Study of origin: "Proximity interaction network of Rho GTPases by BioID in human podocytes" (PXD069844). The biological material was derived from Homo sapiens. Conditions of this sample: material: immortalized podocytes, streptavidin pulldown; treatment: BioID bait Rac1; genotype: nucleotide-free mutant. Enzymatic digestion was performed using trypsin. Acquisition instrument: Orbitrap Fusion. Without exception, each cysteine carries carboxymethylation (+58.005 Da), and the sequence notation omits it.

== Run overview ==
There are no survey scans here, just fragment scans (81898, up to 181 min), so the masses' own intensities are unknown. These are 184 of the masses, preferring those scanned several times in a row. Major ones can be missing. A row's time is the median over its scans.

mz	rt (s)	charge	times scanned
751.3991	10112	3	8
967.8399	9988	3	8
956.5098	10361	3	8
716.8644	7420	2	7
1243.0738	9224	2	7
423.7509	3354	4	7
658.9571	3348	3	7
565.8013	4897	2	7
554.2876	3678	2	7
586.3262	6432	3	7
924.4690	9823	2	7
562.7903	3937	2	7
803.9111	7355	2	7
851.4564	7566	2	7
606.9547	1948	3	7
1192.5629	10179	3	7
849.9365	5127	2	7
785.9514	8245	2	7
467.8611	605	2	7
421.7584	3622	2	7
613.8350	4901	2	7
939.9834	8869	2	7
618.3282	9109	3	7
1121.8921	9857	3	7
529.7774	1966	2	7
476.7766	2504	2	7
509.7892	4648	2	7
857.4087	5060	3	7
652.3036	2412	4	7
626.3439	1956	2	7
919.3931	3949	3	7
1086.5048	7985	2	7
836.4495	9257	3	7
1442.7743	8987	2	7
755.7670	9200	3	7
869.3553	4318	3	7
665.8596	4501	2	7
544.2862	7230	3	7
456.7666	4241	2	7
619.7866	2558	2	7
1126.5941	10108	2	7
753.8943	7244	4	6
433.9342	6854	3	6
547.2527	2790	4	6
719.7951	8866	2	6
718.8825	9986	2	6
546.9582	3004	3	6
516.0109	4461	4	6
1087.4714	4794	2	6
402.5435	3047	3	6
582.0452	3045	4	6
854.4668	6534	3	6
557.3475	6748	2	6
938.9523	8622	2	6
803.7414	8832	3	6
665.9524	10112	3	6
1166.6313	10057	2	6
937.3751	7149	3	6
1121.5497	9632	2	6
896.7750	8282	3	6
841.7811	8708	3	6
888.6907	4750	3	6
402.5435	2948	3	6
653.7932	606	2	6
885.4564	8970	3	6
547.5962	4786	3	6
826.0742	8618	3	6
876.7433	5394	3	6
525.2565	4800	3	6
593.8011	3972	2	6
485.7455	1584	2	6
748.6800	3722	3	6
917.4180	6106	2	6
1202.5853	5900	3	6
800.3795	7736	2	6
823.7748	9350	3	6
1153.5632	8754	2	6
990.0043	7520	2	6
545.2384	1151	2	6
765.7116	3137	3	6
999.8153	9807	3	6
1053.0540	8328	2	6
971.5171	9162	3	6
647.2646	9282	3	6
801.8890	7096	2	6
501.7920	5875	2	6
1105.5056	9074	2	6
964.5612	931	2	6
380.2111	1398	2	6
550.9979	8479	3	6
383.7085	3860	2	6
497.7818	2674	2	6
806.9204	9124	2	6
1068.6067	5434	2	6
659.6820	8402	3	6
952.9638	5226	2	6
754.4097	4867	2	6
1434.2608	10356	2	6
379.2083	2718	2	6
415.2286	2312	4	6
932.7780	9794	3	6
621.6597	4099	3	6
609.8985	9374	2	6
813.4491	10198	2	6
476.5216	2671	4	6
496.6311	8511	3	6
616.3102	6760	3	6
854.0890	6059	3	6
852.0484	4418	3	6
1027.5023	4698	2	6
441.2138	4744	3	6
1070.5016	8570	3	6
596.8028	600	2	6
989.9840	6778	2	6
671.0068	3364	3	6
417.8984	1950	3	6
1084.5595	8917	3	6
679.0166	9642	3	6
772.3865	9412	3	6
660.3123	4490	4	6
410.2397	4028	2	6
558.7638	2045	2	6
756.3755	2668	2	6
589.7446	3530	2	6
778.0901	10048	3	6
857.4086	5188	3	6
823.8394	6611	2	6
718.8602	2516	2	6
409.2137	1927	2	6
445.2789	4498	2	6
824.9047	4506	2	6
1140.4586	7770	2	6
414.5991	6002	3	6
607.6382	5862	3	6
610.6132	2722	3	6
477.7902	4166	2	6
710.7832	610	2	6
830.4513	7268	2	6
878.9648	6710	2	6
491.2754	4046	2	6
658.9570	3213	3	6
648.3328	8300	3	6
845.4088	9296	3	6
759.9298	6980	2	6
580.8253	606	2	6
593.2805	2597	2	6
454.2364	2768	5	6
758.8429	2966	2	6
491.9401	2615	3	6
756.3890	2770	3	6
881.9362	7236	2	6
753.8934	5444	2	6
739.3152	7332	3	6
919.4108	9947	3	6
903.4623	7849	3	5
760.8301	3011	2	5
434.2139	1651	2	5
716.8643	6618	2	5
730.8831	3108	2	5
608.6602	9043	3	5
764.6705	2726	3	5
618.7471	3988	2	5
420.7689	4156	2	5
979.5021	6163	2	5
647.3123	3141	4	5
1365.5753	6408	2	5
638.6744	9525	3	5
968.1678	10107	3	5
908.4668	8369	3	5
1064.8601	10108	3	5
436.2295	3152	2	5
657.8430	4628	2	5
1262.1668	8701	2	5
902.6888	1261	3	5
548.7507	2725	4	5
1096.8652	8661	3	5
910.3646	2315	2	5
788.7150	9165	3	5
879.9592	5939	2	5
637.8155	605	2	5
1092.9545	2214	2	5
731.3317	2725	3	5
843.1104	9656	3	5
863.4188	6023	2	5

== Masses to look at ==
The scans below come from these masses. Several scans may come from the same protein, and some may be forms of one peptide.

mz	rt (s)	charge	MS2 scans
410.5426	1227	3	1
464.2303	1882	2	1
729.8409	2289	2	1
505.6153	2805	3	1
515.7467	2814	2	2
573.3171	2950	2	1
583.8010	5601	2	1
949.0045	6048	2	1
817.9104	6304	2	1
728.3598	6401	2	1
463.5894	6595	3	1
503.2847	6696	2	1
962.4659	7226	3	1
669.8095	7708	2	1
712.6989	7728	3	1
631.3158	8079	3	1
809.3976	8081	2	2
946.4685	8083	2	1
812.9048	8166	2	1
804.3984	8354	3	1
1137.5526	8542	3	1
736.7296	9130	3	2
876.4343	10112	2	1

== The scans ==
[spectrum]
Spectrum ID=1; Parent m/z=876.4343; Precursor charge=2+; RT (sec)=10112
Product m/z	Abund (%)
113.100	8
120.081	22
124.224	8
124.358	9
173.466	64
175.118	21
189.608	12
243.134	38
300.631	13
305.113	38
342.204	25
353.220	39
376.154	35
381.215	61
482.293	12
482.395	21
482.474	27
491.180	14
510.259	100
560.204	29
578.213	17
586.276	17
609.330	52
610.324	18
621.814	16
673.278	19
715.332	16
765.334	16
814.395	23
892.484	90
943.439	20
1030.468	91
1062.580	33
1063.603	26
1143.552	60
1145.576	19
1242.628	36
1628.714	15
Fragment ions: 175.118 [y1 +R]; 586.276 [y4 +CHL]; 715.332 [y5 +E]; 814.395 [y6 +V]; 943.439 [y7 +E]; 1030.468 [y8 +S]; 1143.552 [y9 +L]; 1242.628 [y10 +V]; 621.814 [y10²⁺]; 381.215 [b4]; 510.259 [b5 +E]; 609.330 [b6 +V]; 353.220 [a4]; 243.134 [int LE]; 342.204 [int VLE]
Interpretation: (pyro)-QGVLEVLSEVECHLR (high, 99%)
From: Nephrocystin-4 (NPHP4, O75161)

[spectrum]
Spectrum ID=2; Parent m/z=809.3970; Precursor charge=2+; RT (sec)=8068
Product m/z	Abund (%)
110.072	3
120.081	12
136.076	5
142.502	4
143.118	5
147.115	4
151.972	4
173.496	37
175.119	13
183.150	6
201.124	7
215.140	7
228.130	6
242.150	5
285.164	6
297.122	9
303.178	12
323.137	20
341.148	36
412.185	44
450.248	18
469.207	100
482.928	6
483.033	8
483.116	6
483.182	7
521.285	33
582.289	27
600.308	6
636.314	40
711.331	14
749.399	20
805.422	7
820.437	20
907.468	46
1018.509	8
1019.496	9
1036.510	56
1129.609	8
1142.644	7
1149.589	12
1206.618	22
Fragment ions: 175.119 [y1 +R]; 303.178 [y2 +Q]; 450.248 [y3 +F]; 521.285 [y4 +A]; 636.314 [y5 +D]; 749.399 [y6 +I]; 820.437 [y7 +A]; 907.468 [y8 +S]; 1036.510 [y9 +E]; 1149.589 [y10 +L]; 1206.618 [y11 +G]; 341.148 [b3 +(pyro)-QTQ]; 412.185 [b4 +A]; 469.207 [b5 +G]; 582.289 [b6 +L]; 711.331 [b7 +E]; 1018.509 [y9-H2O]; 323.137 [b3-H2O]; 242.150 [int AGL]; 120.081 [imm F]
Interpretation: (pyro)-QTQAGLESAIDAFQR (high, 99%)
From: Rhophilin-2 (RHPN2, Q8IUC4)

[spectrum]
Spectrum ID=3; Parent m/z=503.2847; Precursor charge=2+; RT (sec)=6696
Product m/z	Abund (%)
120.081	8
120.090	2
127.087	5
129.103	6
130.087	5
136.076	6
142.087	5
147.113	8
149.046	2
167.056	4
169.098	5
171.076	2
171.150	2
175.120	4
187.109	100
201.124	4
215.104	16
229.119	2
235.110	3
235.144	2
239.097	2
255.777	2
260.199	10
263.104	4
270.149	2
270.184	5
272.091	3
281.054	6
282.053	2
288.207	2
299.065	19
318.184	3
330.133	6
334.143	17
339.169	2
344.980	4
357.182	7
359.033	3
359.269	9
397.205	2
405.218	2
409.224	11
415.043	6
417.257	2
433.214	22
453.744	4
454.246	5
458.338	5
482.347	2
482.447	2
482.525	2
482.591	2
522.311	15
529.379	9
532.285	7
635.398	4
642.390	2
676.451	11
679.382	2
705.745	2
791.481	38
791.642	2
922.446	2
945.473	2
Fragment ions: 147.113 [y1 +K]; 260.199 [y2 +L]; 359.269 [y3 +V]; 458.338 [y4 +V]; 529.379 [y5 +A]; 676.451 [y6 +F]; 791.481 [y7 +D]; 215.104 [b2 +DV]; 330.133 [b3 +D]; 129.103 [y1-H2O]; 130.087 [y1-NH3]; 187.109 [a2]; 235.110 [int DF-CO]; 263.104 [int DF]; 270.184 [int AVV]; 318.184 [int FAV]; 334.143 [int DFA]; 417.257 [int FAVV]; 433.214 [int VDFA]; 120.081 [imm F]
Interpretation: DVDFAVVLK (high, 99%)
From: Rhophilin-2 (RHPN2, Q8IUC4)

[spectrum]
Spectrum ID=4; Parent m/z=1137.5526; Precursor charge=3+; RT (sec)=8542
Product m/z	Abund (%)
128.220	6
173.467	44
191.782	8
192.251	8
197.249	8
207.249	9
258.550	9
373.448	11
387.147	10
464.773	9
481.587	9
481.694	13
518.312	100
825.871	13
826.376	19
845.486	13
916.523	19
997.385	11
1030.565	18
Fragment ions: 518.312 [y4]; 845.486 [y7 +DLV]; 916.523 [y8 +A]; 1030.565 [y9 +N]
Interpretation: FTSQPEPSSVYAGNNAILNCEVNADLVPFVR as its M+1 isotope (low, 60%)
From: Neogenin (NEO1, Q92859), if the peptide is right

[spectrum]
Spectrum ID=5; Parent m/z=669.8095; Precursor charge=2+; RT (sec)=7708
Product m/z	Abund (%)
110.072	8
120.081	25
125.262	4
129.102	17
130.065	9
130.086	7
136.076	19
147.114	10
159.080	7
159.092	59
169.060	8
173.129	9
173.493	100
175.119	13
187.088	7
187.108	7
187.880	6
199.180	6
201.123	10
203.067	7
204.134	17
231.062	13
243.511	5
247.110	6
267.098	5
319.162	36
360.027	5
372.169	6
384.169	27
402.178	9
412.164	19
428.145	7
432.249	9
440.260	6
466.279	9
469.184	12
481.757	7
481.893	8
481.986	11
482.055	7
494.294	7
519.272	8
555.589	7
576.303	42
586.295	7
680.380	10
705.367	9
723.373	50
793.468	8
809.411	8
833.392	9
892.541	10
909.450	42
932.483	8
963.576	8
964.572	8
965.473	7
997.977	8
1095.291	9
Fragment ions: 147.114 [y1 +K]; 204.134 [y2 +G]; 319.162 [y3 +N(deam)]; 432.249 [y4 +L]; 519.272 [y5 +S]; 576.303 [y6 +G]; 723.373 [y7 +F]; 909.450 [y8 +W]; 129.102 [y1-H2O]; 130.086 [y1-NH3]; 187.108 [y2-NH3]; 705.367 [y7-H2O]; 169.060 [b2-H2O]; 412.164 [b4-H2O]; 159.080 [a2]; 173.129 [int SL-CO]; 201.123 [int SL]; 120.081 [imm F]; 159.092 [imm W]
Interpretation: EGGWWFGSLN(deam)GK (high, 99%)
From: Nostrin (NOSTRIN, Q8IVI9)

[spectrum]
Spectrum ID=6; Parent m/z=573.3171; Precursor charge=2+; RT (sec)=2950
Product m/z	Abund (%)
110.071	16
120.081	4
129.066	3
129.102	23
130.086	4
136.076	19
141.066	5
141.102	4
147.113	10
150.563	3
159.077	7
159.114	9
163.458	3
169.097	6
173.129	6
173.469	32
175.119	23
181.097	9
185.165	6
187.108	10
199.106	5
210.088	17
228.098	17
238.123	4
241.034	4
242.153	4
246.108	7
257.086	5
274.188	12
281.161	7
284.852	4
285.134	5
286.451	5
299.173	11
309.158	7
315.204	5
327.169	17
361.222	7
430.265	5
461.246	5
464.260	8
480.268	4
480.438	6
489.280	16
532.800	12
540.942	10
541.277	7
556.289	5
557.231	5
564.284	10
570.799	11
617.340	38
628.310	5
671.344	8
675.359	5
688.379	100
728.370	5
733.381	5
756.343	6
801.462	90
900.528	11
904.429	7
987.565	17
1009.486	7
Fragment ions: 175.119 [y1 +R]; 274.188 [y2 +V]; 361.222 [y3 +S]; 489.280 [y4 +Q]; 617.340 [y5 +Q]; 688.379 [y6 +A]; 801.462 [y7 +L]; 900.528 [y8 +V]; 987.565 [y9 +S]; 159.077 [b2 +GT]; 246.108 [b3 +S]; 671.344 [y6-NH3]; 141.066 [b2-H2O]; 228.098 [b3-H2O]; 327.169 [b4-H2O]; 159.114 [int SV-CO]; 169.097 [int SV-H2O]; 187.108 [int SV]
Interpretation: GTSVLAQQSVR (high, 99%)
From: Nephrocystin-4 (NPHP4, O75161)

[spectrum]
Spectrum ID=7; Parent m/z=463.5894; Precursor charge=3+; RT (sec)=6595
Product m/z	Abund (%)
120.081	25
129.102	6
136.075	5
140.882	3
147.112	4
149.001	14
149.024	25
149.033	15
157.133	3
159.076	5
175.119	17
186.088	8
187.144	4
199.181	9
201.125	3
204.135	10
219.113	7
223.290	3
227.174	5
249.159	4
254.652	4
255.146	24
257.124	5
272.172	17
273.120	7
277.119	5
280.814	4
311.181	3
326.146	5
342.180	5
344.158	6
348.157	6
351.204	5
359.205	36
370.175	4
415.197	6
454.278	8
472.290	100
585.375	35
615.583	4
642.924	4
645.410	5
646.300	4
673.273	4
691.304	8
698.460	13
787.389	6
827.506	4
Fragment ions: 175.119 [y1 +R]; 272.172 [y2 +P]; 359.205 [y3 +S]; 472.290 [y4 +L]; 585.375 [y5 +I]; 698.460 [y6 +L]; 827.506 [y7 +E]; 159.076 [b2 +AS]; 344.158 [b4 +GQ]; 415.197 [b5 +A]; 691.304 [b7 +FE]; 255.146 [y2-NH3]; 342.180 [y3-NH3]; 454.278 [y4-H2O]; 326.146 [b4-H2O]; 186.088 [int GQ]; 199.181 [int LI-CO]; 201.125 [int LS]; 219.113 [int AF]; 227.174 [int LI]; 257.124 [int GQA]; 273.120 [int SGQ]; 277.119 [int FE]; 348.157 [int AFE]; 120.081 [imm F]
Interpretation: ASGQAFELILSPR (high, 99%)
From: Stathmin (STMN1, P16949)

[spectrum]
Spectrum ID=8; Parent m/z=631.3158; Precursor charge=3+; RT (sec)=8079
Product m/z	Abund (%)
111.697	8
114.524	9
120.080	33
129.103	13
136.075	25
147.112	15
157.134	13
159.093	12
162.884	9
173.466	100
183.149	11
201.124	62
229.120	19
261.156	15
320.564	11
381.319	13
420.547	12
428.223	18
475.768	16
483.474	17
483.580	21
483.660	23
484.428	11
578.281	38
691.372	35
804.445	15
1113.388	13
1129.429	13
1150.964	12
Fragment ions: 147.112 [y1 +K]; 261.156 [y2 +N]; 578.281 [y5 +STE]; 691.372 [y6 +L]; 804.445 [y7 +I]; 229.120 [b2 +DI]; 129.103 [y1-H2O]; 201.124 [a2]
Interpretation: DIQAVMEETAILSTENK (fairly high, 90%)
From: Nostrin (NOSTRIN, Q8IVI9)

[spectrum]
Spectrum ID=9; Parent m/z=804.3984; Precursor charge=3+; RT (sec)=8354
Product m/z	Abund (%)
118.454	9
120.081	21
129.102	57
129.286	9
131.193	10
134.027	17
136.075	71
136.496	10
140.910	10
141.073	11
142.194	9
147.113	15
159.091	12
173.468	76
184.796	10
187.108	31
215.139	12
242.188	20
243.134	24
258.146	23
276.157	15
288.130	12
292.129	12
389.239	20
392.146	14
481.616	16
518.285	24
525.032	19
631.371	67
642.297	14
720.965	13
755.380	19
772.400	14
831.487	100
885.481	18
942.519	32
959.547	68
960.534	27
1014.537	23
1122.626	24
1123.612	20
Fragment ions: 147.113 [y1 +K]; 276.157 [y2 +E]; 389.239 [y3 +L]; 518.285 [y4 +E]; 631.371 [y5 +L]; 831.487 [y7 +SI]; 959.547 [y8 +Q]; 242.188 [b2 +LK]; 772.400 [b6]; 885.481 [b7 +L]; 1014.537 [b8 +E]; 129.102 [y1-H2O]; 258.146 [y2-H2O]; 942.519 [y8-NH3]; 755.380 [b6-NH3]; 215.139 [int TL]; 243.134 [int LE]; 292.129 [int YQ]; 136.075 [imm Y]; 159.091 [imm W]
Interpretation: LKWENTLENCYQSILELEK (high, 99%)
From: Nostrin (NOSTRIN, Q8IVI9)

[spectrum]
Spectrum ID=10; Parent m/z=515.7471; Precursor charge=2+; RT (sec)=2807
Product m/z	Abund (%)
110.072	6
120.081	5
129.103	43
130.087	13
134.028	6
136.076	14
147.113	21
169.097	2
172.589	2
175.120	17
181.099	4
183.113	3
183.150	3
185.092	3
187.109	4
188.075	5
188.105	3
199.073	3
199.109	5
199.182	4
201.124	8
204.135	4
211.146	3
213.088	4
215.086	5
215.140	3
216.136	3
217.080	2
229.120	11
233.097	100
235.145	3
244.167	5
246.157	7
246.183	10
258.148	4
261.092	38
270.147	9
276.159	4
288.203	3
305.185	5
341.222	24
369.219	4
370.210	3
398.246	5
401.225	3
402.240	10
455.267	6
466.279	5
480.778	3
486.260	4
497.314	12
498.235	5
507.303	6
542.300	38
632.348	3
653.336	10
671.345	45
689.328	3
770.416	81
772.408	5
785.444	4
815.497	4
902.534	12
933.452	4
Fragment ions: 147.113 [y1 +K]; 244.167 [y2 +P]; 341.222 [y3 +P]; 398.246 [y4 +G]; 455.267 [y5 +G]; 542.300 [y6 +S]; 671.345 [y7 +E]; 770.416 [y8 +V]; 261.092 [b2 +CV]; 129.103 [y1-H2O]; 130.087 [y1-NH3]; 653.336 [y7-H2O]; 134.028 [a1]; 233.097 [a2]; 201.124 [int VE-CO]; 229.120 [int VE]
Interpretation: CVVESGGPPK (high, 99%)
From: Neogenin (NEO1, Q92859)

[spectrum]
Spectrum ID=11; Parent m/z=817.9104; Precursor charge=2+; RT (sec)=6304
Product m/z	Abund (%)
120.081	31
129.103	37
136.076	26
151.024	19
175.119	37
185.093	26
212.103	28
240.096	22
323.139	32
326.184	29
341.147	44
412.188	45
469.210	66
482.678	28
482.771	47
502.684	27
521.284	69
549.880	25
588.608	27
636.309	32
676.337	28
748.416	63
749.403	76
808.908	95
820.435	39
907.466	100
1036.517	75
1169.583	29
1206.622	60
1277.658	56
Compared with scan 2, the neutral mass is about 17.03 Da heavier. Recurring here: that scan's y1, y4, y5, y6, y7, y8, y9 and y11.
Fragment ions: 175.119 [y1 +R]; 521.284 [y4 +AFQ]; 636.309 [y5 +D]; 749.403 [y6 +I]; 820.435 [y7 +A]; 907.466 [y8 +S]; 1036.517 [y9 +E]; 1206.622 [y11 +GL]; 1277.658 [y12 +A]; 212.103 [b2-H2O]; 341.147 [b3-NH3]; 412.188 [b4-NH3]; 469.210 [b5-NH3]; 808.908 [precursor-H2O²⁺]; 120.081 [imm F]
Interpretation: QTQAGLESAIDAFQR (high, 99%)
From: Rhophilin-2 (RHPN2, Q8IUC4)

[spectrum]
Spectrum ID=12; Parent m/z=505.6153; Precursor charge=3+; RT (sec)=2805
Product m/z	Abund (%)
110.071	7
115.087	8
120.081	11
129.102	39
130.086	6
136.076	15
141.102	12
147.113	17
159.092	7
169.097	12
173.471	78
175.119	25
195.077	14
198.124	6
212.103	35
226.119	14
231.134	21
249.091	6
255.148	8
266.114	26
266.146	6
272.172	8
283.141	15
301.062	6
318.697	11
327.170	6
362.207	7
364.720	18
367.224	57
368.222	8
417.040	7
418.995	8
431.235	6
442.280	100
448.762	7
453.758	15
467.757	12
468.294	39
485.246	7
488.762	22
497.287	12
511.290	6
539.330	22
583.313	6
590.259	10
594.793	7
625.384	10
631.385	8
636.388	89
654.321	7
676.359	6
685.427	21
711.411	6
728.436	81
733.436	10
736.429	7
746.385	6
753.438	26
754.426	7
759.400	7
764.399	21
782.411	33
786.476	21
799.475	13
Fragment ions: 175.119 [y1 +R]; 272.172 [y2 +P]; 468.294 [y4 +PV]; 539.330 [y5 +A]; 636.388 [y6 +P]; 318.697 [y6²⁺]; 733.436 [y7 +P]; 367.224 [y7²⁺]; 511.290 [b5]; 782.411 [b8 +PSS]; 488.762 [b10²⁺ +PP]; 255.148 [y2-NH3]; 764.399 [b8-H2O]; 431.235 [b9-H2O²⁺]
Interpretation: KPPTSPSSPPAPVPR (high, 99%)
From: Nephrocystin-4 (NPHP4, O75161)
Probably mixed in: NPAPGVLTNK (2+, m/z 505.79): 147.113 [y1]; 212.103 [b2]; 283.141 [b3]; 362.207 [y3]; 728.436 [y7]; 799.475 [y8]

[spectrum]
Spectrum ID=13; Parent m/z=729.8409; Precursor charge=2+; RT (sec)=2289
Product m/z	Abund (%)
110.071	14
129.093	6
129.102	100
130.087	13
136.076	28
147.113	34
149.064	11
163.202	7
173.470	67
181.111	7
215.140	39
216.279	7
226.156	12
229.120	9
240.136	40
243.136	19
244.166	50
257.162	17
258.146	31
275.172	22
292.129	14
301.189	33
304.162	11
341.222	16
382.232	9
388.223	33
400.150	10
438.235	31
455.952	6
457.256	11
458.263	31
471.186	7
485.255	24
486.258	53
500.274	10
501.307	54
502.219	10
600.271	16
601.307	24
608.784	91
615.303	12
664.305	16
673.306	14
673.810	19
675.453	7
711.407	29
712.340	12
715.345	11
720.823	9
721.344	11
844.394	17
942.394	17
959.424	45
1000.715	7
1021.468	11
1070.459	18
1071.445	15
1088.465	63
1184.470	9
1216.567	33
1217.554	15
Fragment ions: 147.113 [y1 +K]; 275.172 [y2 +Q]; 438.235 [y3 +Y]; 601.307 [y4 +Y]; 715.345 [y5 +N]; 844.394 [y6 +E]; 959.424 [y7 +D]; 1088.465 [y8 +E]; 1216.567 [y9 +K]; 608.784 [y9²⁺]; 673.306 [y10²⁺ +E]; 243.136 [b2 +LE]; 500.274 [b4 +KE]; 615.303 [b5 +D]; 1021.468 [b8 +ENY]; 129.102 [y1-H2O]; 130.087 [y1-NH3]; 257.162 [y2-H2O]; 258.146 [y2-NH3]; 942.394 [y7-NH3]; 1070.459 [y8-H2O]; 1071.445 [y8-NH3]; 600.271 [y9-NH3²⁺]; 664.305 [y10-H2O²⁺]; 502.219 [b8-H2O²⁺]; 215.140 [a2]; 721.344 [precursor-NH3²⁺]; 292.129 [int YQ]; 136.076 [imm Y]; 673.810 [y10²⁺ iso1]
Interpretation: LEKEDENYYQK (high, 99%)
From: Nostrin (NOSTRIN, Q8IVI9)

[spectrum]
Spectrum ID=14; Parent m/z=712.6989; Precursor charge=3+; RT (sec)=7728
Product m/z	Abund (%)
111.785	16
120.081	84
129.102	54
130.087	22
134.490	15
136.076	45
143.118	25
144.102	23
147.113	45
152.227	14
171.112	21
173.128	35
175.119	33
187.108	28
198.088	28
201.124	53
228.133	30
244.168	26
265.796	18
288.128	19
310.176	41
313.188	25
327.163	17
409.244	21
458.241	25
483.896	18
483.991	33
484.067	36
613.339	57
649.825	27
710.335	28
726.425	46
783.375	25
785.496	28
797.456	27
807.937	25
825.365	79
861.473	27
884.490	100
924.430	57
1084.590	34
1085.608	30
Fragment ions: 147.113 [y1 +K]; 310.176 [y2 +Y]; 409.244 [y3 +V]; 613.339 [y5 +GF]; 726.425 [y6 +L]; 797.456 [y7 +A]; 884.490 [y8 +S]; 1084.590 [y10 +SL]; 710.335 [b6]; 825.365 [b7 +D]; 924.430 [b8 +V]; 129.102 [y1-H2O]; 130.087 [y1-NH3]; 143.118 [int LG-CO]; 171.112 [int LG]; 173.128 [int SL-CO]; 201.124 [int SL]; 228.133 [int VQ]; 120.081 [imm F]; 136.076 [imm Y]
Interpretation: LCHNALDVQSLSALGFVYK (high, 99%)
From: Interferon-induced protein with tetratricopeptide repeats 5 (IFIT5, Q13325)

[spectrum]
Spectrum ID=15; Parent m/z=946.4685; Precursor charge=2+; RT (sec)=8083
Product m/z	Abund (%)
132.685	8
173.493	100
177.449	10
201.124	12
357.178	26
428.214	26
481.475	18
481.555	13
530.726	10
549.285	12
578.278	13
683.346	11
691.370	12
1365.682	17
Fragment ions: 578.278 [y5]; 691.370 [y6 +L]; 1365.682 [y12]; 357.178 [b3 +DIQ]; 428.214 [b4 +A]; 201.124 [a2]
Interpretation: DIQAVMEETAILSTENK (fairly high, 90%)
From: Nostrin (NOSTRIN, Q8IVI9)

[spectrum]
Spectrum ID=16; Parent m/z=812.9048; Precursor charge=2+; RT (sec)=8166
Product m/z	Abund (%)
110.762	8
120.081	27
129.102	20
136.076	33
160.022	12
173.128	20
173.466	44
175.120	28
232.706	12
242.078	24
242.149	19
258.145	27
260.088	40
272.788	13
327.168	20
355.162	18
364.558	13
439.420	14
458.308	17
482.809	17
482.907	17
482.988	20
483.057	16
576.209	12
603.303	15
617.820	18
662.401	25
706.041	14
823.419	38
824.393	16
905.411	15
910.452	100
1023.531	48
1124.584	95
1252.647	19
Fragment ions: 175.120 [y1 +R]; 458.308 [y4 +GIL]; 662.401 [y6 +GF]; 823.419 [y7 +C]; 910.452 [y8 +S]; 1023.531 [y9 +L]; 1124.584 [y10 +T]; 1252.647 [y11 +Q]; 260.088 [b3 +DGS]; 617.820 [y11-H2O²⁺]; 242.078 [b3-H2O]; 355.162 [b4-H2O]; 242.149 [int LQ]; 258.145 [int GSL]; 120.081 [imm F]
Interpretation: DGSLQTLSCGFGILR (high, 99%)
From: Nephrocystin-4 (NPHP4, O75161)

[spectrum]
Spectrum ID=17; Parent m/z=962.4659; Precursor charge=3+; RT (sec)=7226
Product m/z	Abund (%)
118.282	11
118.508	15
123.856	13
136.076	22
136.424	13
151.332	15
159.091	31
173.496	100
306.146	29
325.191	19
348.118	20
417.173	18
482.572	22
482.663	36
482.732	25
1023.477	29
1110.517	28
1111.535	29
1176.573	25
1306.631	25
Fragment ions: 1023.477 [y9]; 1110.517 [y10 +S]; 1306.631 [y12 +PV]; 306.146 [b3 +AYA]; 136.076 [imm Y]; 159.091 [imm W]
Interpretation: AYAASPTSITVTWETPVSGN(deam)GEIQNYK (low, 50%); alternatively AYAASPTSITVTWETPVSGNGEIQN(deam)YK (very low, 10%)
These differ only in where the modification sits.
From: Neogenin (NEO1, Q92859), if the peptide is right

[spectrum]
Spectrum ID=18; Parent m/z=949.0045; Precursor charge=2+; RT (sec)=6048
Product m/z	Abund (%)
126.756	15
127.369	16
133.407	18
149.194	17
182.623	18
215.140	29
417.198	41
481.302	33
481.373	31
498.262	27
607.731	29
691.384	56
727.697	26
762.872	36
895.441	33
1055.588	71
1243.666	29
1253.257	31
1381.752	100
Fragment ions: 1055.588 [y9]; 1381.752 [y13]; 691.384 [y13²⁺]; 215.140 [b2 +TL]; 417.198 [b4 +SD]; 498.262 [b5-H2O]
Interpretation: TLSDVPSAAPQNLSLEVR (low, 60%)
From: Neogenin (NEO1, Q92859), if the peptide is right

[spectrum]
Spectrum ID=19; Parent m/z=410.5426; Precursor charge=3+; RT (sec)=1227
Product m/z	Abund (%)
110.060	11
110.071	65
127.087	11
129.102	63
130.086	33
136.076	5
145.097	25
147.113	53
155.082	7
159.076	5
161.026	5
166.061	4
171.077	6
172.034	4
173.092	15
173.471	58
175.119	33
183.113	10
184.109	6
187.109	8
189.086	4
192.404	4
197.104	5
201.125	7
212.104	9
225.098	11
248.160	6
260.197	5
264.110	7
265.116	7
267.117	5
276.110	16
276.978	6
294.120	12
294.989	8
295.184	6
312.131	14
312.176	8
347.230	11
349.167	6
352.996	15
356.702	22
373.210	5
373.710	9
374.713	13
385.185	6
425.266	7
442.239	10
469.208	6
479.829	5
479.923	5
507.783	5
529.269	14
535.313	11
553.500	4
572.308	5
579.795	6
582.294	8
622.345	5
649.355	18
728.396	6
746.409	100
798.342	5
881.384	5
Fragment ions: 147.113 [y1 +K]; 260.197 [y2 +L]; 347.230 [y3 +S]; 535.313 [y5 +ST]; 649.355 [y6 +N]; 746.409 [y7 +P]; 373.710 [y7²⁺]; 442.239 [y8²⁺ +H]; 529.269 [y10²⁺ +SS]; 579.795 [y11²⁺ +T]; 173.092 [b2 +AT]; 129.102 [y1-H2O]; 130.086 [y1-NH3]; 728.396 [y7-H2O]; 155.082 [b2-H2O]; 145.097 [a2]; 183.113 [int SL-H2O]; 184.109 [int PN-CO]; 197.104 [int SH-CO]; 201.125 [int SL]; 212.104 [int PN]; 225.098 [int SH]; 294.120 [int SSH-H2O]; 312.131 [int SSH]; 349.167 [int HPN]; 110.071 [imm H]
Interpretation: ATSSHPNSTSLK (high, 99%)
From: E3 ubiquitin/ISG15 ligase TRIM25 (TRIM25, Q14258)

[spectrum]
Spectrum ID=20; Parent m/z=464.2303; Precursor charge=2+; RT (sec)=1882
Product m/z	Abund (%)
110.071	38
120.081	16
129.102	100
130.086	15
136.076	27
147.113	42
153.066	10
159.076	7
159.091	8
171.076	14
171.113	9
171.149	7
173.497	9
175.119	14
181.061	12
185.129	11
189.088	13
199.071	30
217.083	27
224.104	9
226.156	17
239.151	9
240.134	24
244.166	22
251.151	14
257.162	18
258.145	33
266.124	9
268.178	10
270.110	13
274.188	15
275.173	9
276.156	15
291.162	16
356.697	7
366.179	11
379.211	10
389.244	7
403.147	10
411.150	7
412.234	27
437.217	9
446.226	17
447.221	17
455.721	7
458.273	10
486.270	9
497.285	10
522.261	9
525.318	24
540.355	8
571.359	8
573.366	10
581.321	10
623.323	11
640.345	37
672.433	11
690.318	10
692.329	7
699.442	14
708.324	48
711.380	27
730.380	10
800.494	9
Fragment ions: 147.113 [y1 +K]; 275.173 [y2 +Q]; 412.234 [y3 +H]; 525.318 [y4 +L]; 640.345 [y5 +D]; 711.380 [y6 +A]; 217.083 [b2 +(fo)-ST]; 403.147 [b4 +AD]; 129.102 [y1-H2O]; 130.086 [y1-NH3]; 257.162 [y2-H2O]; 258.145 [y2-NH3]; 623.323 [y5-NH3]; 199.071 [b2-H2O]; 270.110 [b3-H2O]; 189.088 [a2]; 455.721 [precursor-NH3²⁺]; 366.179 [int DLH]; 379.211 [int LHQ]; 437.217 [int ADLH]; 110.071 [imm H]
Interpretation: (fo)-STADLHQK (medium, 80%); alternatively S(fo)TADLHQK (very low, 10%)
These differ only in where the modification sits.
From: Nostrin (NOSTRIN, Q8IVI9)

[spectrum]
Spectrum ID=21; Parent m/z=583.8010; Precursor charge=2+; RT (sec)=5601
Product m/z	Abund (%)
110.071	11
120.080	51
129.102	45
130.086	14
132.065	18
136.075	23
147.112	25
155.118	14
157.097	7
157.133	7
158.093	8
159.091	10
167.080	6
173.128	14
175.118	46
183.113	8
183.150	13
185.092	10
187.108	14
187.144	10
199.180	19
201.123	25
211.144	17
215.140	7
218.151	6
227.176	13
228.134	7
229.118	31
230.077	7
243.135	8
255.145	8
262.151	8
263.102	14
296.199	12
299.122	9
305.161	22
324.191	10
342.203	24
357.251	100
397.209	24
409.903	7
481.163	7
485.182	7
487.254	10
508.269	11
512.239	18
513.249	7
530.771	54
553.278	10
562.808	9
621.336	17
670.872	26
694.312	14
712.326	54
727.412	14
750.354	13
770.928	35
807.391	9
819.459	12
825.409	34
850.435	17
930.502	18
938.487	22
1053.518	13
Fragment ions: 147.112 [y1 +K]; 397.209 [y3 +SY]; 512.239 [y4 +N(deam)]; 712.326 [y6 +EA]; 825.409 [y7 +L]; 938.487 [y8 +L]; 1053.518 [y9 +D]; 229.118 [b2 +LD]; 342.203 [b3 +L]; 129.102 [y1-H2O]; 130.086 [y1-NH3]; 694.312 [y6-H2O]; 807.391 [y7-H2O]; 324.191 [b3-H2O]; 201.123 [a2]; 136.075 [imm Y]
Interpretation: LDLLEAN(deam)SYK (high, 99%)
From: Nostrin (NOSTRIN, Q8IVI9)

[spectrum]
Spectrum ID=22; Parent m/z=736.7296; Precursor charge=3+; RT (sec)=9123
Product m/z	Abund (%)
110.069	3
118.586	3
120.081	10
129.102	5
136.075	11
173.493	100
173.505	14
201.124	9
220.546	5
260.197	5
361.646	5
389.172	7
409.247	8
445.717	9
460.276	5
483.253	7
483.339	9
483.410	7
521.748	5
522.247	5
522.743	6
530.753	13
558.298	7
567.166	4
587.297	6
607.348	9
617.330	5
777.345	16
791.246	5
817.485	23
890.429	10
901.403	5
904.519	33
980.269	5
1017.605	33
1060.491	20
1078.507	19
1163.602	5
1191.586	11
Fragment ions: 260.197 [y2 +LK]; 460.276 [y4 +AE]; 607.348 [y5 +F]; 817.485 [y7 +PL]; 409.247 [y7²⁺]; 904.519 [y8 +S]; 1017.605 [y9 +I]; 777.345 [b6]; 389.172 [b6²⁺]; 890.429 [b7 +L]; 445.717 [b7²⁺]; 1078.507 [b9 +ST]; 1191.586 [b10 +I]; 129.102 [y1-H2O]; 1060.491 [b9-H2O]; 530.753 [b9-H2O²⁺]; 587.297 [b10-H2O²⁺]; 1163.602 [a10]; 201.124 [int LS]; 558.298 [int PLFAE]; 120.081 [imm F]
Interpretation: RPFSQCLSTIISPLFAELK (high, 99%)
From: Serine/threonine-protein kinase 24 (STK24, Q9Y6E0)

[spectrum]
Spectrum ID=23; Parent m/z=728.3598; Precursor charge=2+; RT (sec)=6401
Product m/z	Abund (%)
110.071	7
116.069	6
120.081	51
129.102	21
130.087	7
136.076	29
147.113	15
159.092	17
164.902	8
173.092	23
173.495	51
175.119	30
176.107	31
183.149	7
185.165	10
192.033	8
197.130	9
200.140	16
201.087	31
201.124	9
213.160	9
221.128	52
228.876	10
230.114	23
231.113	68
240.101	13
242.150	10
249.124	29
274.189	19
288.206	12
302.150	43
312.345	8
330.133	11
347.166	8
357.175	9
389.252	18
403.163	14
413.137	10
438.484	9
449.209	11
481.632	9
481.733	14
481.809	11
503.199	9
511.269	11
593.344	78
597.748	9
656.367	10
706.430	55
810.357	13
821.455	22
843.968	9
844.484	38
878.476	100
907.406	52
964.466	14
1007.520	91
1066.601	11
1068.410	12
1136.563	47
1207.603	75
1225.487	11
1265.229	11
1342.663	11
Fragment ions: 175.119 [y1 +R]; 288.206 [y2 +L]; 389.252 [y3 +T]; 593.344 [y5 +GF]; 706.430 [y6 +L]; 821.455 [y7 +D]; 878.476 [y8 +G]; 1007.520 [y9 +E]; 1136.563 [y10 +E]; 1207.603 [y11 +A]; 249.124 [b2 +FT]; 449.209 [b4 +AE]; 231.113 [b2-H2O]; 302.150 [b3-H2O]; 221.128 [a2]; 173.092 [int TA]; 201.087 [int AE]; 330.133 [int AEE]; 120.081 [imm F]
Interpretation: FTAEEGDLGFTLR (high, 99%)
From: Rhophilin-2 (RHPN2, Q8IUC4) (or a close relative)

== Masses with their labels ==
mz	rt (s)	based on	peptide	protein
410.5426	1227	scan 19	ATSSHPNSTSLK	TRIM25
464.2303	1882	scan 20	(fo)-STADLHQK (site uncertain)	NOSTRIN
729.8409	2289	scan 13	LEKEDENYYQK	NOSTRIN
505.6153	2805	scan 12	KPPTSPSSPPAPVPR	NPHP4
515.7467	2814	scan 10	CVVESGGPPK	NEO1
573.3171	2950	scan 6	GTSVLAQQSVR	NPHP4
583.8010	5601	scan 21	LDLLEAN(deam)SYK	NOSTRIN
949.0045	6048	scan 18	TLSDVPSAAPQNLSLEVR (uncertain)	NEO1, if the peptide is right
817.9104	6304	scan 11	QTQAGLESAIDAFQR	RHPN2
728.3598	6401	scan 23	FTAEEGDLGFTLR	RHPN2 (or a close relative)
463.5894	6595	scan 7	ASGQAFELILSPR	STMN1
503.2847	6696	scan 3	DVDFAVVLK	RHPN2
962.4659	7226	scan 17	AYAASPTSITVTWETPVSGN(deam)GEIQNYK (only a guess)	NEO1, if the peptide is right
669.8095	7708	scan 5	EGGWWFGSLN(deam)GK	NOSTRIN
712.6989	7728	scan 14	LCHNALDVQSLSALGFVYK	IFIT5
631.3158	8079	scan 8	DIQAVMEETAILSTENK	NOSTRIN
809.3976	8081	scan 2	(pyro)-QTQAGLESAIDAFQR	RHPN2
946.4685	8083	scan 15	DIQAVMEETAILSTENK	NOSTRIN
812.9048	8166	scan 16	DGSLQTLSCGFGILR	NPHP4
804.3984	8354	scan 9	LKWENTLENCYQSILELEK	NOSTRIN
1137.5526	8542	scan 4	FTSQPEPSSVYAGNNAILNCEVNADLVPFVR as its M+1 isotope (uncertain)	NEO1, if the peptide is right
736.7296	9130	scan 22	RPFSQCLSTIISPLFAELK	STK24
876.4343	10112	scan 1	(pyro)-QGVLEVLSEVECHLR	NPHP4

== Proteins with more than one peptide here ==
- Scans 1, 6, 12 and 16: 4 peptides of Nephrocystin-4 (NPHP4, O75161). These scans cover residues 45-59, 120-134, 474-488 and 935-945 of its 1426 residues.
- Scans 2, 3, 11 and 23: 3 peptides of Rhophilin-2 (RHPN2, Q8IUC4). These scans cover residues 122-130, 237-251 and 519-531 of its 686 residues. 1 of the peptides could also come from a close relative.
- Scans 5, 8, 9, 13, 15, 20 and 21: 6 peptides of Nostrin (NOSTRIN, Q8IVI9). These scans cover residues 81-88, 180-190, 199-217, 260-276, 356-365 and 472-483 of its 506 residues.